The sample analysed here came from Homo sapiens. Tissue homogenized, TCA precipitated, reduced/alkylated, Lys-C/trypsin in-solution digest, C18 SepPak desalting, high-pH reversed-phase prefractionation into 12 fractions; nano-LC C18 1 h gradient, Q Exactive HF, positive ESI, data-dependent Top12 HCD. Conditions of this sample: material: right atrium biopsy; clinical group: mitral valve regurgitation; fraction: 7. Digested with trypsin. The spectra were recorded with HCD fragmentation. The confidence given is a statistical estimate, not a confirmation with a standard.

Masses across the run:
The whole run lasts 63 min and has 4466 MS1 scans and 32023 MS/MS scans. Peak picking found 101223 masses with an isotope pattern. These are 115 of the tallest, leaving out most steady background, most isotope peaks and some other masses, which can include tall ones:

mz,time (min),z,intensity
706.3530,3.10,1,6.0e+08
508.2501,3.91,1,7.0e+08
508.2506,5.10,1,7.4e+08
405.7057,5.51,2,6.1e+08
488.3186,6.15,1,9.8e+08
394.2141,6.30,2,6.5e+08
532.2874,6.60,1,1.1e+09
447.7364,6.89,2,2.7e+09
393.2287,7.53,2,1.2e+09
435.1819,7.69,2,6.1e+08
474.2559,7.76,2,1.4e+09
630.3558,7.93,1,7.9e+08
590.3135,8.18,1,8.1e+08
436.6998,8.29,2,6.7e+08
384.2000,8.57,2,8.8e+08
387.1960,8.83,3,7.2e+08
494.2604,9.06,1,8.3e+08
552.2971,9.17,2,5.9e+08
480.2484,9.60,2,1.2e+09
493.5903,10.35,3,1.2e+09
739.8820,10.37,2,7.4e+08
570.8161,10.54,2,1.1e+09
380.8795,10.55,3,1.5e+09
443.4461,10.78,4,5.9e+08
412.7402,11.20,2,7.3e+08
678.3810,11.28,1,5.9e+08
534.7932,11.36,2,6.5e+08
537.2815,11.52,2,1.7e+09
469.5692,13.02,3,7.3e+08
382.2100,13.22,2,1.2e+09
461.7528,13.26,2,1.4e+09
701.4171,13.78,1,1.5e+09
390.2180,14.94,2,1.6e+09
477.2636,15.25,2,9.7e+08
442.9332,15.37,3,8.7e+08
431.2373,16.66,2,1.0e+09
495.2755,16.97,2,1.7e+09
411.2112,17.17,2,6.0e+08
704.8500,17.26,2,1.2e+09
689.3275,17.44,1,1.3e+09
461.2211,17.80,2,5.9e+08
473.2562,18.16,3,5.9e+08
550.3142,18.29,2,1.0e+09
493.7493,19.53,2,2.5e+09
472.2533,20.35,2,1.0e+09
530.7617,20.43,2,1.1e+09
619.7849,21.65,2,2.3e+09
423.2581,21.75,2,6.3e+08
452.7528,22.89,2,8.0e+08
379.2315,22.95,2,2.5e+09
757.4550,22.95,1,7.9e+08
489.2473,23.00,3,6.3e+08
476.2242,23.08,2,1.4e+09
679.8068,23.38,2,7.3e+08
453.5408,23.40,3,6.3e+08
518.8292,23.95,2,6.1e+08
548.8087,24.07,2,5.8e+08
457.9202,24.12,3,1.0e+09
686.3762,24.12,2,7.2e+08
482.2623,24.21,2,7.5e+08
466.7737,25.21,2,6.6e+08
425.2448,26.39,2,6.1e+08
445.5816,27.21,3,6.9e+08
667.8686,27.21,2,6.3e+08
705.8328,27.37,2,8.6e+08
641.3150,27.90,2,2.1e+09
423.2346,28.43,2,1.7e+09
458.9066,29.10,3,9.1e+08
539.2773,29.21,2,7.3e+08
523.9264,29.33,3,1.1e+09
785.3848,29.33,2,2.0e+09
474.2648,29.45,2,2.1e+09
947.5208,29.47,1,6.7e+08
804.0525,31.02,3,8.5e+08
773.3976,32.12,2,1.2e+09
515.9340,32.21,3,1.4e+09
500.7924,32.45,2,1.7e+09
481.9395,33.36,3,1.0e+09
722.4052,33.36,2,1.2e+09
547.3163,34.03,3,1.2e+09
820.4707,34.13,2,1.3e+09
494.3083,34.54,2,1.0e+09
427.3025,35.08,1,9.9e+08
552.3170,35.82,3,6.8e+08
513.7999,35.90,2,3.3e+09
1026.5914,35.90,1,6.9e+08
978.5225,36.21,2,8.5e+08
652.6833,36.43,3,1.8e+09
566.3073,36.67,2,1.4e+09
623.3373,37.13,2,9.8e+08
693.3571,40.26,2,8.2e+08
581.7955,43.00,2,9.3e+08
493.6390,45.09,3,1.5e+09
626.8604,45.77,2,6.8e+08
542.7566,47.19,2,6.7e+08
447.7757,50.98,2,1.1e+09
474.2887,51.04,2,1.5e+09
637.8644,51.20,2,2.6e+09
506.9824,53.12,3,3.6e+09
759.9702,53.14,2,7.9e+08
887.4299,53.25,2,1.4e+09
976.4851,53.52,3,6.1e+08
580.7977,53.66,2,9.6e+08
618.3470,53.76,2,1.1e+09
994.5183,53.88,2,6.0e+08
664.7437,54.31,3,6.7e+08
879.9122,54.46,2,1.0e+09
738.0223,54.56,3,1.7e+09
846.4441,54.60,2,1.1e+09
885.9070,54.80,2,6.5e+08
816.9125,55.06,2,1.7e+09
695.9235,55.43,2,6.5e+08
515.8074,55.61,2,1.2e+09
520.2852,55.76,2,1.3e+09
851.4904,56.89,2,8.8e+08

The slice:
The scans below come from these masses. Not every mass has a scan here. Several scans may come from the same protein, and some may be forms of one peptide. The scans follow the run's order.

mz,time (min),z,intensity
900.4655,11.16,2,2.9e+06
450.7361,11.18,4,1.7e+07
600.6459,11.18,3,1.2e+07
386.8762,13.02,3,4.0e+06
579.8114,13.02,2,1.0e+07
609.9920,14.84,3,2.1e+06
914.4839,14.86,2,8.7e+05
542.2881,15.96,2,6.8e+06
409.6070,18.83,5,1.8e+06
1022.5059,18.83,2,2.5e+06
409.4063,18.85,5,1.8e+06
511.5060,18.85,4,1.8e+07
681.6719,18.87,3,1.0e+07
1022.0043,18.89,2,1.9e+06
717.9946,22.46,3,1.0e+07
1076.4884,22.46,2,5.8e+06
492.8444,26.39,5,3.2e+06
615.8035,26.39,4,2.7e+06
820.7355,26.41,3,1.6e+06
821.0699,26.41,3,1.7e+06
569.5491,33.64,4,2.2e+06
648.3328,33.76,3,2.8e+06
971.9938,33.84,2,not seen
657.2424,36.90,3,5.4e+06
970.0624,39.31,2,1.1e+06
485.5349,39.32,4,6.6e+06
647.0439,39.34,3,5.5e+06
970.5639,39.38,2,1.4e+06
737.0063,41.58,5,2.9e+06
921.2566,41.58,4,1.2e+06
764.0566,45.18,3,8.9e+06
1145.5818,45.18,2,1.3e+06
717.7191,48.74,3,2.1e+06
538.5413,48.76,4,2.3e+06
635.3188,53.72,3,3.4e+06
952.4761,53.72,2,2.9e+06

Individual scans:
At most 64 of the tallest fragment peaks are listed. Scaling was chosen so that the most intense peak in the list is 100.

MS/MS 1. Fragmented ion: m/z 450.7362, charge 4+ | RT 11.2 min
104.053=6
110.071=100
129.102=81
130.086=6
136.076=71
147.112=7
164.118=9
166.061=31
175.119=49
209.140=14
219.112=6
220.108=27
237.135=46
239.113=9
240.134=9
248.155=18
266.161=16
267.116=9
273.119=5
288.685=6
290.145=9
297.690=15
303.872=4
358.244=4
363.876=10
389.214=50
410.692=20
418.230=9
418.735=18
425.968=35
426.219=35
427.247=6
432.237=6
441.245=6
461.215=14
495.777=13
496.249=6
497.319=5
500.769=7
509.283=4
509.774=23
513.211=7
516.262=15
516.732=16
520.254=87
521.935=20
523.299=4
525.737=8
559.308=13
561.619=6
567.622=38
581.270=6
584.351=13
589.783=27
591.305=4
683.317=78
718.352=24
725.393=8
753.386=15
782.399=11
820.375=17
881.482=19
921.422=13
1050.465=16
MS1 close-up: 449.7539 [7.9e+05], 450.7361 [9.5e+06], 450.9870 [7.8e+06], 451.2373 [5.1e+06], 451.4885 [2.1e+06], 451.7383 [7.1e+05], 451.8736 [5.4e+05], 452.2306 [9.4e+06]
Candidate: VHKGSIKETHYMVDR
Certainty: high
Source protein: Titin (TTN, Q8WZ42)
Interpreted peaks: 104.053 is imm M, 110.071 is imm H, 136.076 is imm Y, 175.119 is y1, 209.140 is a2, 237.135 is b2, 239.113 is TH internal, 266.161 is HK internal, 273.119 is y2-NH3, 290.145 is y2, 389.214 is y3, 410.692 is y6++, 425.968 is y14++++, 426.219 is y14++++ isotope, 461.215 is y7++, 496.249 is KETH internal, 509.283 is b5, 516.732 is y8-H2O++, 520.254 is y4, 521.935 is y13+++, 525.737 is y8++, 559.308 is b10++, 567.622 is y14+++, 581.270 is y9-NH3++, 589.783 is y9++, 683.317 is y5, 718.352 is y12++, 782.399 is y13++, 820.375 is y6, 921.422 is y7, 1050.465 is y8

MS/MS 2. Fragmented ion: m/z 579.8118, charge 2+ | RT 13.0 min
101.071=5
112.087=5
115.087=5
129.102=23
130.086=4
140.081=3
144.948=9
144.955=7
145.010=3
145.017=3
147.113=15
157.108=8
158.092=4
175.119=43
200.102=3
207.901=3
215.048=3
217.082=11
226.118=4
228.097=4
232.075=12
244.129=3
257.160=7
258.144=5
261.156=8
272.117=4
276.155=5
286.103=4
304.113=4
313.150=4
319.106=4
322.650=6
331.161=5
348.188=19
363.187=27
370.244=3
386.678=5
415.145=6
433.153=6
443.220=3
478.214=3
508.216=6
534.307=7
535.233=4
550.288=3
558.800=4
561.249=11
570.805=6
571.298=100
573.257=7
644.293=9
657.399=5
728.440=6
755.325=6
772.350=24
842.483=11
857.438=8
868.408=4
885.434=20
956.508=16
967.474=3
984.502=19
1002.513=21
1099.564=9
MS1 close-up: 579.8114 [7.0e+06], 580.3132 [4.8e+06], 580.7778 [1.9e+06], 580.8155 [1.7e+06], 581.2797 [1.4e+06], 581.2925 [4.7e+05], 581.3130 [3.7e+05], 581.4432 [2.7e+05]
Candidate: RC(cam)NAAAQLVR
Certainty: high
Source protein: Titin (TTN, Q8WZ42)
Interpreted peaks: 101.071 is imm Q, 112.087 is imm R-NH3, 157.108 is y1-H2O, 158.092 is y1-NH3, 175.119 is y1, 200.102 is AQ internal, 257.160 is y2-NH3, 322.650 is b6++, 370.244 is y3-NH3, 386.678 is b7++, 443.220 is b8++, 570.805 is prec-H2O++, 571.298 is prec-NH3++, 573.257 is b5, 644.293 is b6, 657.399 is y6, 728.440 is y7, 755.325 is b7-NH3, 772.350 is b7, 842.483 is y8, 857.438 is a8, 868.408 is b8-NH3, 885.434 is b8, 956.508 is a9, 967.474 is b9-NH3, 984.502 is b9, 1002.513 is y9

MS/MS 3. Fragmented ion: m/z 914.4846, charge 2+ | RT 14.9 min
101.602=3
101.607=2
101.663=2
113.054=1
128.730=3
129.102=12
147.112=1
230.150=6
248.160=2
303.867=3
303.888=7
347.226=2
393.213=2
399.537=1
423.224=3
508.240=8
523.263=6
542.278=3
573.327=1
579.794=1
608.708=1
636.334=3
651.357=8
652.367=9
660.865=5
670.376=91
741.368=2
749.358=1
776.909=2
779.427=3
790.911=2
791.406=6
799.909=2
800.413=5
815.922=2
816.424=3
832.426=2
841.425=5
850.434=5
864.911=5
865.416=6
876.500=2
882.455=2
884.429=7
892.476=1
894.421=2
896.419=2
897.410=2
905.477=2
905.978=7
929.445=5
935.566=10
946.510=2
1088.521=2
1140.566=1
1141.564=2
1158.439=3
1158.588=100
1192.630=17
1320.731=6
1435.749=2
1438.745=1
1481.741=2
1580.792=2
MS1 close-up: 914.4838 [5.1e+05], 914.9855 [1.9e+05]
Candidate: TKYDKPGRPDPPEVTK
Certainty: high
Source protein: Titin (TTN, Q8WZ42)
Interpreted peaks: 129.102 is y1-H2O, 147.112 is y1, 230.150 is b2, 248.160 is y2, 347.226 is y3, 393.213 is b3, 423.224 is PPEV internal, 508.240 is b4, 523.263 is PGRPD internal, 573.327 is y5, 579.794 is b10++, 636.334 is b5, 652.367 is y6-H2O, 660.865 is y12++, 670.376 is y6, 741.368 is b13++, 790.911 is b14++, 791.406 is y14-NH3++, 799.909 is y14++, 832.426 is b15-H2O++, 841.425 is b15++, 882.455 is y8, 905.477 is prec-H2O++, 905.978 is prec-NH3++, 946.510 is b8, 1140.566 is b10-H2O, 1141.564 is b10-NH3, 1158.588 is b10, 1192.630 is y11, 1320.731 is y12, 1435.749 is y13, 1481.741 is b13, 1580.792 is b14

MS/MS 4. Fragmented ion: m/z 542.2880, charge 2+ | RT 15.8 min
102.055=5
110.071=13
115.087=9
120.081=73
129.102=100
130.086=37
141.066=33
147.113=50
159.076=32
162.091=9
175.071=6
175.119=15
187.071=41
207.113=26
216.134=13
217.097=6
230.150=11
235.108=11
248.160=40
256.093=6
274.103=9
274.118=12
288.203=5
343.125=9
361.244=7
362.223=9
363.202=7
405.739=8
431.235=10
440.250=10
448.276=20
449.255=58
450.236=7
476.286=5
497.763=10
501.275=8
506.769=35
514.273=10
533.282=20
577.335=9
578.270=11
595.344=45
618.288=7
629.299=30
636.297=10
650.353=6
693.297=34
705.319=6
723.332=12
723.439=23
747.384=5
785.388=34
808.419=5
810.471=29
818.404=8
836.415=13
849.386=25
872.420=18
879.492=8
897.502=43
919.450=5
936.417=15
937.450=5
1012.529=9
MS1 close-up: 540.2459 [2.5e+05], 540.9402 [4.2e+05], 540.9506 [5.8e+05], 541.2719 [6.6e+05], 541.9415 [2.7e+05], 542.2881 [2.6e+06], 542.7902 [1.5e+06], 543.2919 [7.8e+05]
Candidate: ADSSKFSLTK
Certainty: high
Source protein: Titin (TTN, Q8WZ42)
Interpreted peaks: 120.081 is imm F, 129.102 is y1-H2O, 130.086 is y1-NH3, 147.113 is y1, 159.076 is a2, 175.071 is SS internal, 187.071 is b2, 207.113 is FS-CO internal, 216.134 is SK internal, 217.097 is FS-H2O internal, 230.150 is y2-H2O, 235.108 is FS internal, 248.160 is y2, 256.093 is b3-H2O, 274.103 is b3, 343.125 is b4-H2O, 361.244 is y3, 362.223 is y6++, 363.202 is SKF internal, 405.739 is y7++, 440.250 is y8-H2O++, 448.276 is y4, 449.255 is y8++, 450.236 is SSKF internal, 476.286 is KFSL internal, 497.763 is y9-H2O++, 506.769 is y9++, 533.282 is prec-H2O++, 577.335 is y5-H2O, 595.344 is y5, 618.288 is b6-H2O, 636.297 is b6, 705.319 is b7-H2O, 723.332 is b7, 723.439 is y6, 808.419 is a8, 810.471 is y7, 818.404 is b8-H2O, 836.415 is b8, 879.492 is y8-H2O, 897.502 is y8, 919.450 is b9-H2O, 1012.529 is y9

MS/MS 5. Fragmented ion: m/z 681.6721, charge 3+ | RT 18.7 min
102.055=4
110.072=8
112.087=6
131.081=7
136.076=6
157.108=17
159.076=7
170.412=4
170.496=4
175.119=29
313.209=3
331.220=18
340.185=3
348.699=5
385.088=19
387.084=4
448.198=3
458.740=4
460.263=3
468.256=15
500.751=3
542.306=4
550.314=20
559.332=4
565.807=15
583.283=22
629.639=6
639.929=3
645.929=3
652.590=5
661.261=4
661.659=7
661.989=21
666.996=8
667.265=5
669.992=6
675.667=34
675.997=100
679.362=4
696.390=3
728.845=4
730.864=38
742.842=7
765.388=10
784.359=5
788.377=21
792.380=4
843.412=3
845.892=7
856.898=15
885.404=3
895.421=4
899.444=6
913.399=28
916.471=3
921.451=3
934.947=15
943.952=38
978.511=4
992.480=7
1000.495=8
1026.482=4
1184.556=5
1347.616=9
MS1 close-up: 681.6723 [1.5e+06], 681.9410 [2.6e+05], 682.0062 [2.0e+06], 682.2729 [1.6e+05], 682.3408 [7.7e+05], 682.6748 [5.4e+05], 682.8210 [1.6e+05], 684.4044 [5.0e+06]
Candidate: RPVDDGGSEITGYHVERR
Certainty: high
Source protein: Titin (TTN, Q8WZ42)
Interpreted peaks: 102.055 is imm E, 110.072 is imm H, 112.087 is imm R-NH3, 131.081 is TG-CO internal, 136.076 is imm Y, 157.108 is y1-H2O, 159.076 is TG internal, 175.119 is y1, 313.209 is y2-H2O, 331.220 is y2, 340.185 is y5-NH3++, 348.699 is y5++, 448.198 is b9-H2O++, 458.740 is y7++, 460.263 is y3, 468.256 is b4, 500.751 is y8-NH3++, 542.306 is y4-NH3, 559.332 is y4, 565.807 is y9++, 583.283 is b5, 629.639 is y17+++, 675.667 is prec-H2O+++, 675.997 is prec-NH3+++, 679.362 is y5-NH3, 696.390 is y5, 730.864 is y13++, 742.842 is b14++, 784.359 is b8, 788.377 is y14++, 792.380 is b15++, 845.892 is y15++, 856.898 is b16++, 885.404 is a9, 895.421 is y16++, 899.444 is y7-NH3, 913.399 is b9, 916.471 is y7, 934.947 is b17++, 943.952 is y17++, 1000.495 is y8-NH3, 1026.482 is b10, 1184.556 is b12, 1347.616 is b13

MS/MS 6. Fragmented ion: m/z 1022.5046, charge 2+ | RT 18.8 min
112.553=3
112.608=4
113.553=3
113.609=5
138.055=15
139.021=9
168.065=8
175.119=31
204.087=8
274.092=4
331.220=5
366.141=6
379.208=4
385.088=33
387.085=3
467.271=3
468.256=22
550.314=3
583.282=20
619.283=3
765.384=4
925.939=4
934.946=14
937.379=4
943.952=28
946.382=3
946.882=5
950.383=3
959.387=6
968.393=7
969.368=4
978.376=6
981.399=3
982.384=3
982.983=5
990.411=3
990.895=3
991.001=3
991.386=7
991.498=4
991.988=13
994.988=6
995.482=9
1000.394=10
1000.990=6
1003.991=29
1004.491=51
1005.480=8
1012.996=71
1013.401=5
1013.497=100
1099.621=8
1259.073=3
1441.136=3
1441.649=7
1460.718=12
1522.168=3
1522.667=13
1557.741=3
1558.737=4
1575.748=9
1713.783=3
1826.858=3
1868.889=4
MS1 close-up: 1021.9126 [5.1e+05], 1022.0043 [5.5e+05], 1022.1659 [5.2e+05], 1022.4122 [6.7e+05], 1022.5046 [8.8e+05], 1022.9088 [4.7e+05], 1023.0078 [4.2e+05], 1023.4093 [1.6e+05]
Candidate: RPVDDGGSEITGYHVERR selected as M+1
Certainty: medium
Source protein: Titin (TTN, Q8WZ42), if the peptide is right
Interpreted peaks: 175.119 is y1, 331.220 is y2, 468.256 is b4, 583.282 is b5, 925.939 is b17-H2O++, 934.946 is b17++, 943.952 is y17++, 1012.996 is prec-H2O++, 1013.497 is prec-NH3++, 1460.718 is y13, 1557.741 is y14-H2O, 1558.737 is y14-H2O isotope, 1575.748 is y14, 1868.889 is b17

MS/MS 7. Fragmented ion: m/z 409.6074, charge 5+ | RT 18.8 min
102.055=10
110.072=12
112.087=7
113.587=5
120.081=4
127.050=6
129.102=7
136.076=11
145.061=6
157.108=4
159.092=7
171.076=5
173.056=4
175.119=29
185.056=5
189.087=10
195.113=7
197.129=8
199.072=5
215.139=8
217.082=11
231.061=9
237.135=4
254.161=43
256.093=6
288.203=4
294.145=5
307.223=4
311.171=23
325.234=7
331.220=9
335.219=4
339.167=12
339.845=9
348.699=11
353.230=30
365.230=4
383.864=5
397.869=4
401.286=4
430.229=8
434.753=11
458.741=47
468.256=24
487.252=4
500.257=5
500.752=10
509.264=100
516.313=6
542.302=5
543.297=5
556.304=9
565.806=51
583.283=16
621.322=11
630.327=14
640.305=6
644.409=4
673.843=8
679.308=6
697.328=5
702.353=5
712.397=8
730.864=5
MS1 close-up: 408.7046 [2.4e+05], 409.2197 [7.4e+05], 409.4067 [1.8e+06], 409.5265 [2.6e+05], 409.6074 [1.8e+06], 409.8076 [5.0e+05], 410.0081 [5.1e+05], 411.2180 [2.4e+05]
Candidate: RPVDDGGSEITGYHVERR selected as M+1
Certainty: high
Source protein: Titin (TTN, Q8WZ42)
Interpreted peaks: 102.055 is imm E, 110.072 is imm H, 112.087 is imm R-NH3, 127.050 is GS-H2O internal, 136.076 is imm Y, 145.061 is GS internal, 157.108 is y1-H2O, 173.056 is DG internal, 175.119 is y1, 189.087 is SE-CO internal, 197.129 is PV internal, 199.072 is SE-H2O internal, 215.139 is IT internal, 217.082 is SE internal, 231.061 is DD internal, 237.135 is b2-NH3, 254.161 is b2, 325.234 is a3, 331.220 is y2, 335.219 is b3-H2O, 339.845 is y8+++, 348.699 is y5++, 353.230 is b3, 430.229 is y6++, 458.741 is y7++, 468.256 is b4, 500.257 is y8-H2O++, 500.752 is y8-NH3++, 509.264 is y8++, 542.302 is y4-NH3, 565.806 is y9++, 583.283 is b5, 621.322 is y10-H2O++, 630.327 is y10++, 640.305 is b6, 673.843 is y11++, 697.328 is b7, 702.353 is y12++, 730.864 is y13++

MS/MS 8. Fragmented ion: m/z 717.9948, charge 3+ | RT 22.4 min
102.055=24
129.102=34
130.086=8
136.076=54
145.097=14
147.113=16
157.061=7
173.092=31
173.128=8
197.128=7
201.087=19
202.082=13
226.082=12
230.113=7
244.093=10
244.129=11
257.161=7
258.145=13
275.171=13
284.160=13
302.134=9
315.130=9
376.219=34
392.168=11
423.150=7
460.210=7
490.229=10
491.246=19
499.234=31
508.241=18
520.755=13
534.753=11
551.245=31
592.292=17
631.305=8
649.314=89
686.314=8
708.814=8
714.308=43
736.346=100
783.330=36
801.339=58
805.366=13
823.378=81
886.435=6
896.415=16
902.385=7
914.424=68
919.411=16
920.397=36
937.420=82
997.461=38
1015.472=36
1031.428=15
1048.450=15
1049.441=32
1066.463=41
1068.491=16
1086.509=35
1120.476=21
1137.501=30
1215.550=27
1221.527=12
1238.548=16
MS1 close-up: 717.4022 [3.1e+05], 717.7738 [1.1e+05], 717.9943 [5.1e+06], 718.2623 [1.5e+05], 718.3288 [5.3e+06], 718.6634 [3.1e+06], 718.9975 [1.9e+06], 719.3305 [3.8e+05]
Candidate: KDSGYYSLTAENSSGTDTQK
Certainty: high
Source protein: Titin (TTN, Q8WZ42)
Interpreted peaks: 102.055 is imm E, 129.102 is y1-H2O, 130.086 is y1-NH3, 136.076 is imm Y, 145.097 is TA-CO internal, 147.113 is y1, 173.092 is TA internal, 201.087 is AE internal, 202.082 is NS internal, 226.082 is EN-H2O internal, 230.113 is TQ internal, 244.093 is EN internal, 244.129 is b2, 257.161 is y2-H2O, 258.145 is y2-NH3, 275.171 is y2, 302.134 is TAE internal, 315.130 is AEN internal, 376.219 is y3, 392.168 is b7-H2O++, 423.150 is DSGY internal, 460.210 is y9-H2O++, 491.246 is y4, 499.234 is b9-H2O++, 508.241 is b9++, 534.753 is b10-H2O++, 551.245 is b5, 592.292 is y5, 631.305 is y6-H2O, 649.314 is y6, 686.314 is a6, 708.814 is b13++, 714.308 is b6, 736.346 is y7, 783.330 is b7-H2O, 801.339 is b7, 805.366 is y8-H2O, 823.378 is y8, 886.435 is a8, 896.415 is b8-H2O, 914.424 is b8, 919.411 is y9-H2O, 920.397 is y9-NH3, 937.420 is y9, 997.461 is b9-H2O, 1015.472 is b9, 1048.450 is y10-H2O, 1049.441 is y10-NH3, 1066.463 is y10, 1068.491 is b10-H2O, 1086.509 is b10, 1120.476 is y11-NH3, 1137.501 is y11, 1215.550 is b11, 1221.527 is y12-NH3, 1238.548 is y12

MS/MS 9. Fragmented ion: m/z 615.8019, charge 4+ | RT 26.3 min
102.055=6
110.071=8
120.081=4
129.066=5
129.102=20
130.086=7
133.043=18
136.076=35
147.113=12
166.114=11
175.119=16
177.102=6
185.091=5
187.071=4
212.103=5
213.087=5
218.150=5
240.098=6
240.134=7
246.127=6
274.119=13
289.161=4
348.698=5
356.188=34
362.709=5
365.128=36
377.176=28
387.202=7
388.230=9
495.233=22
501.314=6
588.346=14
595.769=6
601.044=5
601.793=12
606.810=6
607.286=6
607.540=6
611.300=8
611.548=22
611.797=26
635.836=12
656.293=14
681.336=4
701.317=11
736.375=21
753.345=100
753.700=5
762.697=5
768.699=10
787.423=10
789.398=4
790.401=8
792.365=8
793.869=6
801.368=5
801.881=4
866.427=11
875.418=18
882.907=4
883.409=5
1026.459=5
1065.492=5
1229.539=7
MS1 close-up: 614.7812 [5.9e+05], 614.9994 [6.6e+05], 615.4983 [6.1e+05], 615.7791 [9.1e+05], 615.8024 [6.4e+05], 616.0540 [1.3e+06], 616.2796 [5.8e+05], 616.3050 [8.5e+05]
Candidate: WRRPDYDGGSPNLSYHVERR
Certainty: fairly high
Source protein: Titin (TTN, Q8WZ42)
Interpreted peaks: 102.055 is imm E, 110.071 is imm H, 136.076 is imm Y, 166.114 is y2++, 175.119 is y1, 348.698 is y5++, 356.188 is b5++, 495.233 is b7++, 595.769 is b10++, 611.300 is prec-H2O++++, 611.548 is prec-NH3++++, 611.797 is prec-NH3++++ isotope, 635.836 is y10++, 701.317 is b12++, 736.375 is y13++, 762.697 is b19+++, 792.365 is b14-H2O++, 801.368 is b14++, 875.418 is y15++, 882.907 is b15++, 883.409 is b15++ isotope, 1065.492 is b18++
Further peaks fit a co-eluting peptide: GFC(cam)LPPHC(cam)SR [z=2] - 365.128 is b3, 656.293 is y5, 753.345 is y6, 866.427 is y7, 1026.459 is y8

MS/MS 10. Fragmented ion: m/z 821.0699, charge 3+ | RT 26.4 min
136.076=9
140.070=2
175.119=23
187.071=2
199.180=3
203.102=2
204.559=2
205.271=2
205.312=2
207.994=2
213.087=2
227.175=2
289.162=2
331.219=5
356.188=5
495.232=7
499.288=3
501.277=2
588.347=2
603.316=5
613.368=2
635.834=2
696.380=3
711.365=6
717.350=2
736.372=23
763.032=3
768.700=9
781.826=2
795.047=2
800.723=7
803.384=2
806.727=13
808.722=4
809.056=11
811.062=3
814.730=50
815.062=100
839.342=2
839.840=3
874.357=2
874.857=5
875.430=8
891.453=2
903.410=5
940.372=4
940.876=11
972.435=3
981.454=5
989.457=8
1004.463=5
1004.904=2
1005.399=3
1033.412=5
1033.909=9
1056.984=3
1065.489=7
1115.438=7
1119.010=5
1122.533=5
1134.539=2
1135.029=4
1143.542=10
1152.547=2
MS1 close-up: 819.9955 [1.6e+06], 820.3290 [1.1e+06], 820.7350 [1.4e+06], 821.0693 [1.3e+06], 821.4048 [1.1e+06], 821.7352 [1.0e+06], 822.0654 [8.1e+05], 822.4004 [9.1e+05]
Candidate: WRRPDYDGGSPNLSYHVERR selected as M+1
Certainty: fairly high
Source protein: Titin (TTN, Q8WZ42)
Interpreted peaks: 136.076 is imm Y, 175.119 is y1, 213.087 is PD internal, 331.219 is y2, 356.188 is b5++, 495.232 is b7++, 499.288 is b3, 635.834 is y10++, 711.365 is b5, 736.372 is y13++, 814.730 is prec-H2O+++, 815.062 is prec-NH3+++, 972.435 is b7-NH3, 981.454 is y17++, 989.457 is b7, 1056.984 is b18-NH3++, 1065.489 is b18++, 1134.539 is b19-H2O++, 1135.029 is b19-NH3++, 1143.542 is b19++

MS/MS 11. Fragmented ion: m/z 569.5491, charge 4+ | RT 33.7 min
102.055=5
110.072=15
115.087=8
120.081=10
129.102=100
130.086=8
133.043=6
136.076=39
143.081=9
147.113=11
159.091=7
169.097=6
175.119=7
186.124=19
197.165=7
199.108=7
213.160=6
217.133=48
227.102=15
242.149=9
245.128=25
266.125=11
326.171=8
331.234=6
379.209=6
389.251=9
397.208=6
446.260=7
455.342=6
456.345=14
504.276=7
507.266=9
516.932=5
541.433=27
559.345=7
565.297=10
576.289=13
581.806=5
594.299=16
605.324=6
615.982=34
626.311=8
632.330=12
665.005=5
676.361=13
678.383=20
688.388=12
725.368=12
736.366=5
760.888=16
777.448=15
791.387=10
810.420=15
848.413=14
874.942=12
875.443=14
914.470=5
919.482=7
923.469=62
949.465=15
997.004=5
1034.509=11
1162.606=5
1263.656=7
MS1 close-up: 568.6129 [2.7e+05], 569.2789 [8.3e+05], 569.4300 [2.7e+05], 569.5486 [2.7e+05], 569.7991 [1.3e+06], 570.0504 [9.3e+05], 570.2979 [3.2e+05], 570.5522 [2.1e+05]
Candidate: GKPFPEVAWTKDKDATDLTR
Certainty: high
Source protein: Titin (TTN, Q8WZ42)
Interpreted peaks: 102.055 is imm E, 120.081 is imm F, 159.091 is imm W, 169.097 is b2-NH3, 175.119 is y1, 186.124 is b2, 326.171 is PEV internal, 389.251 is y3, 397.208 is PEVA internal, 504.276 is y4, 581.806 is y10++, 605.324 is y5, 615.982 is y16+++, 632.330 is y11++, 665.005 is y17+++, 676.361 is y6, 725.368 is y12++, 760.888 is y13++, 791.387 is y7, 810.420 is y14++, 874.942 is y15++, 875.443 is y15++ isotope, 914.470 is y16-H2O++, 919.482 is y8, 923.469 is y16++, 997.004 is y17++, 1034.509 is y9, 1162.606 is y10, 1263.656 is y11
Further peaks fit a co-eluting peptide: HQIQSYTC(cam)EIDALK [z=3] - 147.113 is y1, 266.125 is b2, 331.234 is y3, 379.209 is b3, 446.260 is y4, 507.266 is b4, 559.345 is y5, 594.299 is b5, 688.388 is y6, 848.413 is y7, 949.465 is y8

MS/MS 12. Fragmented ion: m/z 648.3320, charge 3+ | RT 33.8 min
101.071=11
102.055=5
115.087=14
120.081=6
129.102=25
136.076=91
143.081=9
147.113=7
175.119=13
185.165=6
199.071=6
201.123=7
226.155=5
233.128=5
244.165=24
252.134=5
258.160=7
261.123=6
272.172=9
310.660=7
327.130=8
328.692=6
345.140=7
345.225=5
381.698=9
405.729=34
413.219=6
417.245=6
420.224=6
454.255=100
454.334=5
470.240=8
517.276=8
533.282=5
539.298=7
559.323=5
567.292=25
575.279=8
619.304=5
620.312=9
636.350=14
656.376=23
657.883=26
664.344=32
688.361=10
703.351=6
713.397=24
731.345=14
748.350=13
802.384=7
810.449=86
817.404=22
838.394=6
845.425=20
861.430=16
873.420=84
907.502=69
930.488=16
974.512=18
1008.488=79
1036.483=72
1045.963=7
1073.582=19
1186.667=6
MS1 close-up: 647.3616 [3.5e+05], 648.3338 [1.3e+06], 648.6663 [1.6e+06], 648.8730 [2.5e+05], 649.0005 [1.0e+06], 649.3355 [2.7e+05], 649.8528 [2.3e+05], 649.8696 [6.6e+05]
Candidate: AAYARDPQYPPGPPAFPK
Certainty: high
Source protein: Titin (TTN, Q8WZ42)
Interpreted peaks: 101.071 is imm Q, 115.087 is a2, 120.081 is imm F, 129.102 is y1-H2O, 136.076 is imm Y, 143.081 is b2, 147.113 is y1, 226.155 is y2-H2O, 233.128 is YP-CO internal, 244.165 is y2, 252.134 is PPG internal, 261.123 is YP internal, 328.692 is y6++, 405.729 is y8++, 413.219 is PPAF internal, 420.224 is PGPPA internal, 454.255 is y9++, 517.276 is PPGPPA internal, 533.282 is b5, 559.323 is y5, 567.292 is PGPPAF internal, 656.376 is y6, 713.397 is y7, 810.449 is y8, 845.425 is a8, 873.420 is b8, 907.502 is y9, 1008.488 is a9, 1036.483 is b9

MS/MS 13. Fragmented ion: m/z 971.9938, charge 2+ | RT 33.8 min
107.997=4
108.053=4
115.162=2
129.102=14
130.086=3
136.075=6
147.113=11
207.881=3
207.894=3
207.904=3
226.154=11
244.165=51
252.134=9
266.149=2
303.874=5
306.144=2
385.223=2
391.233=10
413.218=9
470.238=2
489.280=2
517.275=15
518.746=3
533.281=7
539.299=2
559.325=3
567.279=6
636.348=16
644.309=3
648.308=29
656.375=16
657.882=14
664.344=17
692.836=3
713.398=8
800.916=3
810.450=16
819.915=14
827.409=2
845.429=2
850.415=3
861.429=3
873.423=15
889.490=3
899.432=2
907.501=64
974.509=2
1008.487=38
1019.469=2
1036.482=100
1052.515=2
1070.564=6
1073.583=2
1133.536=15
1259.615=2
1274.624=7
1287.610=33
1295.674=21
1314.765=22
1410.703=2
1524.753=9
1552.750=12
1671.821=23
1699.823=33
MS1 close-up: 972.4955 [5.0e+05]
The same neutral mass as scan 12, at another charge and at about the same time. Shared peaks include that scan's b9, y1, y2, y5, y6, y7, y8 and y9.
Candidate: AAYARDPQYPPGPPAFPK
Certainty: high
Source protein: Titin (TTN, Q8WZ42)
Interpreted peaks: 129.102 is y1-H2O, 130.086 is y1-NH3, 136.075 is imm Y, 147.113 is y1, 226.154 is y2-H2O, 244.165 is y2, 252.134 is PPG internal, 266.149 is PPA internal, 306.144 is b3, 391.233 is y3, 413.218 is PPAF internal, 517.275 is PPGPPA internal, 518.746 is b9++, 533.281 is b5, 559.325 is y5, 644.309 is b12++, 648.308 is b6, 656.375 is y6, 692.836 is b13++, 713.398 is y7, 810.450 is y8, 845.429 is a8, 850.415 is b16++, 873.423 is b8, 907.501 is y9, 1008.487 is a9, 1036.482 is b9, 1070.564 is y10, 1133.536 is b10, 1259.615 is a12, 1287.610 is b12, 1295.674 is y12, 1410.703 is y13, 1524.753 is a15, 1552.750 is b15, 1671.821 is a16, 1699.823 is b16

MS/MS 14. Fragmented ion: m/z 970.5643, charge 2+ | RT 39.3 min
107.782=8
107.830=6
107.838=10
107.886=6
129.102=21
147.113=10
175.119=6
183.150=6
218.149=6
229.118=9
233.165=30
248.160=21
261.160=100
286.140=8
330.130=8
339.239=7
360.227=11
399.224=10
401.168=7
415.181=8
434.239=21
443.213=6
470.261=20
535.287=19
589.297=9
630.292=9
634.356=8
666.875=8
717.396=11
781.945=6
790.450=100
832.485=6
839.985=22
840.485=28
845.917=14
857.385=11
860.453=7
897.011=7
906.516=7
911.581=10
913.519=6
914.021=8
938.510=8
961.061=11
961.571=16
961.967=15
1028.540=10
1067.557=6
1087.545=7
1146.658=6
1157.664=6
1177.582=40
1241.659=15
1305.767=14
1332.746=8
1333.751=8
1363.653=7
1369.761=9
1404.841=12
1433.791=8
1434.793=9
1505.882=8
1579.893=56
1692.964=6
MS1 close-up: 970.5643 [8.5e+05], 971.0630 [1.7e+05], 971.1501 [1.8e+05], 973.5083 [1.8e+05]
Candidate: IFVPIKGRPAPEVTWTK selected as M+1
Certainty: high
Source protein: Titin (TTN, Q8WZ42)
Interpreted peaks: 129.102 is y1-H2O, 147.113 is y1, 229.118 is EV internal, 233.165 is a2, 248.160 is y2, 261.160 is b2, 339.239 is PIK internal, 360.227 is b3, 434.239 is y3, 535.287 is y4, 634.356 is y5, 790.450 is y14++, 839.985 is y15++, 840.485 is y15++ isotope, 860.453 is y7, 897.011 is b16++, 911.581 is b8, 913.519 is y16++, 914.021 is y16++ isotope, 961.061 is prec-H2O++, 961.571 is prec-H2O++ isotope, 1028.540 is y9, 1241.659 is y11, 1305.767 is b12, 1369.761 is y12, 1404.841 is b13, 1505.882 is b14, 1579.893 is y14

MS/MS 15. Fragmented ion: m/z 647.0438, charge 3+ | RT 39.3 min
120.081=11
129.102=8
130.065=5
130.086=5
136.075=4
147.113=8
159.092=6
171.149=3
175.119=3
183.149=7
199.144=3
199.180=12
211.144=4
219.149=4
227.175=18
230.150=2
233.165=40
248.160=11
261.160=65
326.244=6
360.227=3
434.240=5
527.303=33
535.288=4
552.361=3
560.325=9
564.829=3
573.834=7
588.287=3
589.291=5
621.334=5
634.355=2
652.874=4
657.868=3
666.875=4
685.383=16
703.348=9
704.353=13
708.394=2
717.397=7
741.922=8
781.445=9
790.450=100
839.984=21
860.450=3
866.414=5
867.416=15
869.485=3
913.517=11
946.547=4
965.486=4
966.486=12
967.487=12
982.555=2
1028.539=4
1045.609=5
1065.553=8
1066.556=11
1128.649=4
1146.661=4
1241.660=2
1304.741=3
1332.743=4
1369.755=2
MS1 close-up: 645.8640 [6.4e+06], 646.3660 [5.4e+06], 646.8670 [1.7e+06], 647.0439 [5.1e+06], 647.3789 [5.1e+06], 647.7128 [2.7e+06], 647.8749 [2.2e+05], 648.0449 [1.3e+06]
Candidate: IFVPIKGRPAPEVTWTK
Certainty: high
Source protein: Titin (TTN, Q8WZ42)
Interpreted peaks: 120.081 is imm F, 129.102 is y1-H2O, 130.086 is y1-NH3, 147.113 is y1, 159.092 is imm W, 183.149 is PI-CO internal, 211.144 is PI internal, 230.150 is y2-H2O, 233.165 is a2, 248.160 is y2, 261.160 is b2, 360.227 is b3, 434.240 is y3, 527.303 is y14+++, 535.288 is y4, 552.361 is PIKGR internal, 560.325 is y15+++, 621.334 is y11++, 634.355 is y5, 685.383 is y12++, 741.922 is y13++, 781.445 is y14-H2O++, 790.450 is y14++, 839.984 is y15++, 860.450 is y7, 913.517 is y16++, 1028.539 is y9, 1241.660 is y11, 1369.755 is y12

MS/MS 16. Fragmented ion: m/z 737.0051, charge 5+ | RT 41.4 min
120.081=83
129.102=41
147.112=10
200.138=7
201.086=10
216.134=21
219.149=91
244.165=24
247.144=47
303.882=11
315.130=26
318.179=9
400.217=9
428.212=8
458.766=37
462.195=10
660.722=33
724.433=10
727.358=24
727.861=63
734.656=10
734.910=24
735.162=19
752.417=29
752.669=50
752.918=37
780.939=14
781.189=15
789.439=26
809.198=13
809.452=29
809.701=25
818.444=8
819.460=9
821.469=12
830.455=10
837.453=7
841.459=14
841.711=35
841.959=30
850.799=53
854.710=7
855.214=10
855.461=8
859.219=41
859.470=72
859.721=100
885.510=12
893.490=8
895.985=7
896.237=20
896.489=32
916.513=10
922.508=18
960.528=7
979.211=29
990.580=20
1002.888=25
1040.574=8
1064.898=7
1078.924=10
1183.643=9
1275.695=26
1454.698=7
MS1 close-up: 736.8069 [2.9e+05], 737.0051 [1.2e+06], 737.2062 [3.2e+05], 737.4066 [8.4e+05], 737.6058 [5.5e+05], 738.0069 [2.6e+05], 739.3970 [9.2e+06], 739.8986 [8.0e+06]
Candidate: VFAENLAGLSKPSPSSDPIKAC(cam)RPIKPPGPPINPK selected as M+1
Certainty: medium
Alternative assignments: VFAEN(deam)LAGLSKPSPSSDPIKAC(cam)RPIKPPGPPINPK, very low
Deamidation and a 13C precursor both add about 1 Da.
Source protein: Titin (TTN, Q8WZ42)
Interpreted peaks (first sequence): 120.081 is imm F, 129.102 is y1-H2O, 147.112 is y1, 219.149 is a2, 244.165 is y2, 247.144 is b2, 315.130 is AEN internal, 318.179 is b3, 400.217 is SKPS internal, 428.212 is AENL internal, 458.766 is y9++, 462.195 is FAEN internal, 660.722 is y18+++, 789.439 is y22+++, 818.444 is y23+++, 819.460 is y8, 821.469 is y15++, 850.799 is y24+++, 885.510 is y16++, 893.490 is y25+++, 916.513 is y9, 922.508 is y26+++, 979.211 is y28+++, 990.580 is y18++, 1002.888 is y29+++, 1040.574 is y30+++, 1183.643 is y22++, 1275.695 is y24++

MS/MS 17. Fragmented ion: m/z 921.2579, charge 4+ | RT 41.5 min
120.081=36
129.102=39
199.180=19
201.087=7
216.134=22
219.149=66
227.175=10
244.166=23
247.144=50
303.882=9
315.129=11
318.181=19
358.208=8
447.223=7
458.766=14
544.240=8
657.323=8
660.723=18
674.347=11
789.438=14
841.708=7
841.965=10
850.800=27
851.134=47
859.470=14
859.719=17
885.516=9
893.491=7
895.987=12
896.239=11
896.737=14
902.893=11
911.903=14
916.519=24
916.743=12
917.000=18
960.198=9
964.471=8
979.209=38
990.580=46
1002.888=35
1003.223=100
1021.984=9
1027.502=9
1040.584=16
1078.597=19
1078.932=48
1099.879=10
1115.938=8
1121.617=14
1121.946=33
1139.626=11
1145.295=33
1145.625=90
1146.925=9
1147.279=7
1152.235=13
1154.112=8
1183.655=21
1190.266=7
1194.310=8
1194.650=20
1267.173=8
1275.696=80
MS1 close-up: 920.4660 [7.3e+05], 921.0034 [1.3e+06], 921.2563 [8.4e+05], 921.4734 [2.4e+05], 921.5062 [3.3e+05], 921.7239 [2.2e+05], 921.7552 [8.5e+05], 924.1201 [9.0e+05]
Candidate: VFAENLAGLSKPSPSSDPIKAC(cam)RPIKPPGPPINPK selected as M+2
Certainty: fairly high
Source protein: Titin (TTN, Q8WZ42)
Interpreted peaks: 120.081 is imm F, 129.102 is y1-H2O, 201.087 is AE internal, 216.134 is SK internal, 219.149 is a2, 244.166 is y2, 247.144 is b2, 315.129 is AEN internal, 318.181 is b3, 358.208 is y3, 447.223 is b4, 458.766 is y9++, 544.240 is b5-NH3, 657.323 is b6-NH3, 660.723 is y18+++, 674.347 is b6, 789.438 is y22+++, 850.800 is y24+++, 851.134 is y24+++ isotope, 885.516 is y16++, 893.491 is y25+++, 895.987 is y34++++, 896.239 is y34++++ isotope, 916.519 is y9, 960.198 is y27+++, 979.209 is y28+++, 990.580 is y18++, 1002.888 is y29+++, 1003.223 is y29+++ isotope, 1040.584 is y30+++, 1078.597 is y31+++, 1078.932 is y31+++ isotope, 1121.617 is y32+++, 1121.946 is y32+++ isotope, 1145.295 is y33+++, 1145.625 is y33+++ isotope, 1183.655 is y22++, 1194.310 is y34+++, 1194.650 is y34+++ isotope, 1267.173 is y24-NH3++, 1275.696 is y24++

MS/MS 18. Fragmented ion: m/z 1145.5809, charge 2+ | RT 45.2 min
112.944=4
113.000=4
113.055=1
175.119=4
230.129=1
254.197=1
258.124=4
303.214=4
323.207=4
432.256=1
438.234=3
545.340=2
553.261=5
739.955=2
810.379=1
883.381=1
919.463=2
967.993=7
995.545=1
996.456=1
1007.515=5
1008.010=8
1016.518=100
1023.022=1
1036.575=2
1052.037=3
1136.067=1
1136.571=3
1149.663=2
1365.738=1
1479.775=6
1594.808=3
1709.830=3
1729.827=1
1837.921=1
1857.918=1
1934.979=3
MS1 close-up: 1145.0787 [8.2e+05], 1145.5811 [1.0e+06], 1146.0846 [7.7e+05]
Candidate: WAPPKDDGGSEITNYILEKR selected as M+1
Certainty: high
Source protein: Titin (TTN, Q8WZ42)
Interpreted peaks: 175.119 is y1, 230.129 is a2, 258.124 is b2, 303.214 is y2, 323.207 is PPK internal, 432.256 is y3, 438.234 is PPKD internal, 545.340 is y4, 553.261 is PPKDD internal, 810.379 is b7, 919.463 is y16++, 967.993 is y17++, 1007.515 is y18-H2O++, 1008.010 is y18-NH3++, 1016.518 is y18++, 1036.575 is y8, 1052.037 is y19++, 1136.067 is prec-H2O++, 1136.571 is prec-NH3++, 1149.663 is y9, 1365.738 is y11, 1479.775 is y13, 1594.808 is y14, 1709.830 is y15, 1837.921 is y16, 1934.979 is y17

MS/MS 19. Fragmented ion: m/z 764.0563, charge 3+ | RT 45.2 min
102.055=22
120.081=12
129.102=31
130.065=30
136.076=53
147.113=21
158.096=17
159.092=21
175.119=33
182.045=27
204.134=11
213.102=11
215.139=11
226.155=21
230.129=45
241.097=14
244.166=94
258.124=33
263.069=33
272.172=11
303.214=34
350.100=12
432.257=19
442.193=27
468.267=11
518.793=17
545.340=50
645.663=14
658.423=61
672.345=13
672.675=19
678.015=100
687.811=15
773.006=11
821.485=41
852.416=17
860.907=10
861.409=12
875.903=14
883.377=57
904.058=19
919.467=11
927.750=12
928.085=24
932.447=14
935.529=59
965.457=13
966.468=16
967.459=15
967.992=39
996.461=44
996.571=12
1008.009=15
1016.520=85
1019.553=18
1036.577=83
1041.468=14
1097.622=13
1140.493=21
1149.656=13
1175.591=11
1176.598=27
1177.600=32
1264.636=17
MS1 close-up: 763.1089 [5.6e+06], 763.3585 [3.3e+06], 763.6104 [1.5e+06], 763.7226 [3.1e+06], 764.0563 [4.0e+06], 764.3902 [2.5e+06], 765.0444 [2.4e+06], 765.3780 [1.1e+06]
Candidate: WAPPKDDGGSEITNYILEKR selected as M+1
Certainty: high
Source protein: Titin (TTN, Q8WZ42)
Interpreted peaks: 102.055 is imm E, 136.076 is imm Y, 159.092 is imm W, 175.119 is y1, 215.139 is IT internal, 226.155 is PK internal, 230.129 is a2, 258.124 is b2, 303.214 is y2, 432.257 is y3, 468.267 is y7++, 518.793 is y8++, 545.340 is y4, 645.663 is y17+++, 658.423 is y5, 678.015 is y18+++, 821.485 is y6, 919.467 is y16++, 935.529 is y7, 967.992 is y17++, 1008.009 is y18-NH3++, 1016.520 is y18++, 1019.553 is y8-NH3, 1036.577 is y8, 1140.493 is b11, 1149.656 is y9

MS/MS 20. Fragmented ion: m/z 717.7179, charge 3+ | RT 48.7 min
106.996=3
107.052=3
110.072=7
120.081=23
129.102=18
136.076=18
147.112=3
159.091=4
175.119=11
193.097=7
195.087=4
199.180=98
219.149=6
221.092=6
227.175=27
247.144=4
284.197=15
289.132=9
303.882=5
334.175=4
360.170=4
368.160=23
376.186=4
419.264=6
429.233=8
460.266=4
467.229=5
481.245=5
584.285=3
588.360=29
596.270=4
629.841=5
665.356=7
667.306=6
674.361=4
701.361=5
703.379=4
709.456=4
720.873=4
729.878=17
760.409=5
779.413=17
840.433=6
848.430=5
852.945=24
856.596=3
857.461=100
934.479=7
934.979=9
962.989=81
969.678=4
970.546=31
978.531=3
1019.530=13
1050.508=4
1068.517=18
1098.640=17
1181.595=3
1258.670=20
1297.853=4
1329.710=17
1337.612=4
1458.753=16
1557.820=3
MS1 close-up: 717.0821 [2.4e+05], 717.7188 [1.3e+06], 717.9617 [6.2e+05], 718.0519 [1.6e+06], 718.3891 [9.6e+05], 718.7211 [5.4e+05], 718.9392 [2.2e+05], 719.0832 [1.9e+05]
Candidate: IIGYFVEAC(cam)KLPGDKWVR
Certainty: high
Source protein: Titin (TTN, Q8WZ42)
Interpreted peaks: 120.081 is imm F, 136.076 is imm Y, 159.091 is imm W, 175.119 is y1, 193.097 is GY-CO internal, 199.180 is a2, 219.149 is FV-CO internal, 221.092 is GY internal, 227.175 is b2, 247.144 is FV internal, 284.197 is b3, 289.132 is C(cam)K internal, 334.175 is IGY internal, 360.170 is AC(cam)K internal, 368.160 is GYF internal, 376.186 is FVE internal, 429.233 is y7++, 460.266 is y3, 467.229 is GYFV internal, 481.245 is IGYF internal, 584.285 is PGDKW internal, 588.360 is y4, 629.841 is y10++, 665.356 is y11++, 720.873 is y12-H2O++, 729.878 is y12++, 760.409 is y6, 779.413 is y13++, 840.433 is y7-NH3, 852.945 is y14++, 857.461 is y7, 934.479 is y15++, 934.979 is y15++ isotope, 962.989 is y16++, 970.546 is y8, 1019.530 is y17++, 1098.640 is y9, 1181.595 is b10, 1258.670 is y10, 1329.710 is y11, 1458.753 is y12, 1557.820 is y13

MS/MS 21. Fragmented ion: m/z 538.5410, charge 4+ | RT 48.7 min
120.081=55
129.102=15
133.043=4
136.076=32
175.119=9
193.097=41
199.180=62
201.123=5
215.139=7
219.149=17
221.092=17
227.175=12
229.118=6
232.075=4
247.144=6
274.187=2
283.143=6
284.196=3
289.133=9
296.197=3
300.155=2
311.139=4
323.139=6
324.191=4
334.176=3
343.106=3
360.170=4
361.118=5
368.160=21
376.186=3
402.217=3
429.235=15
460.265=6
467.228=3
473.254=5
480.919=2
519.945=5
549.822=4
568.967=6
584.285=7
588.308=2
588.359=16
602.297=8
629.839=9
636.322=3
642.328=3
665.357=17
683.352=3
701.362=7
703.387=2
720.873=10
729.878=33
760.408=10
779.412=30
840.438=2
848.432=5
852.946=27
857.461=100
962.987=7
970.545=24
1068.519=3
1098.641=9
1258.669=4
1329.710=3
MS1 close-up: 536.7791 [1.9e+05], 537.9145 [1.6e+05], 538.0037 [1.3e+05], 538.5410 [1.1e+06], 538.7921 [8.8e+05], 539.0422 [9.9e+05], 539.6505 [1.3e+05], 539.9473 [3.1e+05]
The same neutral mass as scan 20, at another charge and at about the same time. The peaks in common include scan 20's y10, y10++, y11, y11++, y12++, y13++, y14++ and y16++.
Candidate: IIGYFVEAC(cam)KLPGDKWVR
Certainty: high
Source protein: Titin (TTN, Q8WZ42)
Interpreted peaks: 120.081 is imm F, 133.043 is imm C(cam), 136.076 is imm Y, 175.119 is y1, 193.097 is GY-CO internal, 199.180 is a2, 201.123 is VE-CO internal, 219.149 is FV-CO internal, 221.092 is GY internal, 227.175 is b2, 229.118 is VE internal, 232.075 is AC(cam) internal, 247.144 is FV internal, 274.187 is y2, 283.143 is YF-CO internal, 284.196 is b3, 289.133 is C(cam)K internal, 300.155 is VEA internal, 311.139 is YF internal, 334.176 is IGY internal, 343.106 is EAC(cam)-H2O internal, 360.170 is AC(cam)K internal, 361.118 is EAC(cam) internal, 368.160 is GYF internal, 376.186 is FVE internal, 402.217 is C(cam)KL internal, 429.235 is y7++, 460.265 is y3, 467.228 is GYFV internal, 473.254 is AC(cam)KL internal, 519.945 is y13+++, 549.822 is y9++, 568.967 is y14+++, 584.285 is PGDKW internal, 588.359 is y4, 629.839 is y10++, 642.328 is y16+++, 665.357 is y11++, 683.352 is PGDKWV internal, 703.387 is y5, 720.873 is y12-H2O++, 729.878 is y12++, 760.408 is y6, 779.412 is y13++, 840.438 is y7-NH3, 852.946 is y14++, 857.461 is y7, 962.987 is y16++, 970.545 is y8, 1098.641 is y9, 1258.669 is y10, 1329.710 is y11

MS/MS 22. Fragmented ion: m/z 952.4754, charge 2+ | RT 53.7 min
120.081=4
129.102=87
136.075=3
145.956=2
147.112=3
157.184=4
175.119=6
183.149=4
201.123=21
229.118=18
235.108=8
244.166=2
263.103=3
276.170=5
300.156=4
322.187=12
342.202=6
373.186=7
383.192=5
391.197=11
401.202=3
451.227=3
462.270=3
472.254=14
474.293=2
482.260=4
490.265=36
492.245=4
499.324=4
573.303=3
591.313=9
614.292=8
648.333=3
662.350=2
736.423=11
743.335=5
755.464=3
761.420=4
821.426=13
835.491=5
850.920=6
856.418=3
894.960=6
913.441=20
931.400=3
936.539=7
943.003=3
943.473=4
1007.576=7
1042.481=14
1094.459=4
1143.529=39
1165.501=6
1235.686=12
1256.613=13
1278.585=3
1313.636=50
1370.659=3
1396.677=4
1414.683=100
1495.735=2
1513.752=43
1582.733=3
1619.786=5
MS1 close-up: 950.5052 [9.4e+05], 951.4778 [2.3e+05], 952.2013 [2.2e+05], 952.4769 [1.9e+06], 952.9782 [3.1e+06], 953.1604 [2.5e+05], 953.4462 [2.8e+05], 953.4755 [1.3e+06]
Candidate: DFKVTGLTEGLEYEFR
Certainty: high
Source protein: Titin (TTN, Q8WZ42)
Interpreted peaks: 120.081 is imm F, 136.075 is imm Y, 175.119 is y1, 201.123 is VT internal, 235.108 is a2, 263.103 is b2, 276.170 is FK internal, 300.156 is EGL internal, 322.187 is y2, 373.186 is b3-H2O, 391.197 is b3, 401.202 is GLTE internal, 451.227 is y3, 462.270 is a4, 472.254 is b4-H2O, 490.265 is b4, 573.303 is b5-H2O, 591.313 is b5, 614.292 is y4, 648.333 is b6, 743.335 is y5, 761.420 is b7, 821.426 is y14++, 856.418 is y6, 894.960 is y15++, 913.441 is y7, 943.473 is prec-H2O++, 1042.481 is y8, 1143.529 is y9, 1256.613 is y10, 1313.636 is y11, 1396.677 is y12-H2O, 1414.683 is y12, 1495.735 is y13-H2O, 1513.752 is y13

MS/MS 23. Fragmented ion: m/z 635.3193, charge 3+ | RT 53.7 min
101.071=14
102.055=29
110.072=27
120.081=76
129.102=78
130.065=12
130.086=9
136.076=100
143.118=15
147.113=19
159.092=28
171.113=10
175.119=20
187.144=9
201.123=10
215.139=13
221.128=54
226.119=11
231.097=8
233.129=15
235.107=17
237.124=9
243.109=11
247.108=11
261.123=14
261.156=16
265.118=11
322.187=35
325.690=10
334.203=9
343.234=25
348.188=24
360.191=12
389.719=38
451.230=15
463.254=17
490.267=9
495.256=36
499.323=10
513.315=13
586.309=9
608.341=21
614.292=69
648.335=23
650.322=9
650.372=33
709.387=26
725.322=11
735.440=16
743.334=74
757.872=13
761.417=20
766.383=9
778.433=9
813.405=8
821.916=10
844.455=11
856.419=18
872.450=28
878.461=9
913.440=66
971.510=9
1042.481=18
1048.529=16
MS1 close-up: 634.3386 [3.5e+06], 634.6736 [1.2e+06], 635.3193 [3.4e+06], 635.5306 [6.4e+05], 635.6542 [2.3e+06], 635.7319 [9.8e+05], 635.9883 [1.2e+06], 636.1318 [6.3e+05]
Same neutral mass as scan 22, in a different charge state and at about the same time. The peaks in common include that scan's y1, y2, y3, y4, y5, y6, y7 and y8.
Candidate: DFKVTGLTEGLEYEFR
Certainty: high
Source protein: Titin (TTN, Q8WZ42)
Interpreted peaks: 102.055 is imm E, 120.081 is imm F, 136.076 is imm Y, 143.118 is GL-CO internal, 171.113 is GL internal, 175.119 is y1, 187.144 is LT-CO internal, 201.123 is VT internal, 215.139 is LT internal, 226.119 is y3++, 231.097 is TE internal, 235.107 is a2, 237.124 is b4-NH3++, 322.187 is y2, 451.230 is y3, 490.267 is b4, 614.292 is y4, 648.335 is b6, 725.322 is y5-H2O, 743.334 is y5, 761.417 is b7, 844.455 is b8-H2O, 856.419 is y6, 913.440 is y7, 1042.481 is y8, 1048.529 is b10

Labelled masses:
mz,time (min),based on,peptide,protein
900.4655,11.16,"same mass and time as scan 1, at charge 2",VHKGSIKETHYMVDR,TTN
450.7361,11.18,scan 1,VHKGSIKETHYMVDR,TTN
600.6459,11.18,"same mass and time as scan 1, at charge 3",VHKGSIKETHYMVDR,TTN
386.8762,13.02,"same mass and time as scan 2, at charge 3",RC(cam)NAAAQLVR,TTN
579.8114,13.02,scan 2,RC(cam)NAAAQLVR,TTN
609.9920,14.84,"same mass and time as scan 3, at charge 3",TKYDKPGRPDPPEVTK,TTN
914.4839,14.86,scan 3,TKYDKPGRPDPPEVTK,TTN
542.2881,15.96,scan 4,ADSSKFSLTK,TTN
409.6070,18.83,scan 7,RPVDDGGSEITGYHVERR selected as M+1,TTN
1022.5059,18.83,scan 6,RPVDDGGSEITGYHVERR selected as M+1 (uncertain),"TTN, if the peptide is right"
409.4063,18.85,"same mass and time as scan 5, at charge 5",RPVDDGGSEITGYHVERR,TTN
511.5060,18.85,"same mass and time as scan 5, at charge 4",RPVDDGGSEITGYHVERR,TTN
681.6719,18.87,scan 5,RPVDDGGSEITGYHVERR,TTN
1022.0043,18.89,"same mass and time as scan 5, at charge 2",RPVDDGGSEITGYHVERR,TTN
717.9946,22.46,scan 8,KDSGYYSLTAENSSGTDTQK,TTN
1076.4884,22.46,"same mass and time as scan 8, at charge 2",KDSGYYSLTAENSSGTDTQK,TTN
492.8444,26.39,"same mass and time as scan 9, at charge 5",WRRPDYDGGSPNLSYHVERR,TTN
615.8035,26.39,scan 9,WRRPDYDGGSPNLSYHVERR,TTN
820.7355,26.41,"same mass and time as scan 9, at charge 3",WRRPDYDGGSPNLSYHVERR,TTN
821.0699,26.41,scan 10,WRRPDYDGGSPNLSYHVERR selected as M+1,TTN
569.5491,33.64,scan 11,GKPFPEVAWTKDKDATDLTR,TTN
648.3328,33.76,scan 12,AAYARDPQYPPGPPAFPK,TTN
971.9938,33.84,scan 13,AAYARDPQYPPGPPAFPK,TTN
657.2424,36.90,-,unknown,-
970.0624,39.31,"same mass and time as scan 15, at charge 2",IFVPIKGRPAPEVTWTK,TTN
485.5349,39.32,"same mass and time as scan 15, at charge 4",IFVPIKGRPAPEVTWTK,TTN
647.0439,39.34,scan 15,IFVPIKGRPAPEVTWTK,TTN
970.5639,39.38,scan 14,IFVPIKGRPAPEVTWTK selected as M+1,TTN
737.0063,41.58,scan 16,VFAENLAGLSKPSPSSDPIKAC(cam)RPIKPPGPPINPK selected as M+1 (uncertain),TTN
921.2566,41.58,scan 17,VFAENLAGLSKPSPSSDPIKAC(cam)RPIKPPGPPINPK selected as M+2,TTN
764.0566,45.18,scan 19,WAPPKDDGGSEITNYILEKR selected as M+1,TTN
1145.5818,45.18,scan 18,WAPPKDDGGSEITNYILEKR selected as M+1,TTN
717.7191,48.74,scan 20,IIGYFVEAC(cam)KLPGDKWVR,TTN
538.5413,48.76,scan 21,IIGYFVEAC(cam)KLPGDKWVR,TTN
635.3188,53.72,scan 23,DFKVTGLTEGLEYEFR,TTN
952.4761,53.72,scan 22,DFKVTGLTEGLEYEFR,TTN

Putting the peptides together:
- Scans 1, 2, 3, 4, 5, 7, 8, 9, 10, 11, 12, 13, 14, 15, 16, 17, 18, 19, 20, 21, 22 and 23: 14 peptides of Titin (TTN, Q8WZ42). These scans cover residues 18704-18738, 19048-19067, 19077-19091, 19154-19173, 19183-19192, 19318-19333, 19477-19486, 19891-19910, 20148-20165, 20506-20523, 21024-21043, 21161-21176, 21521-21538 and 21723-21739 of its 34350 residues. Scan 6 may belong here too.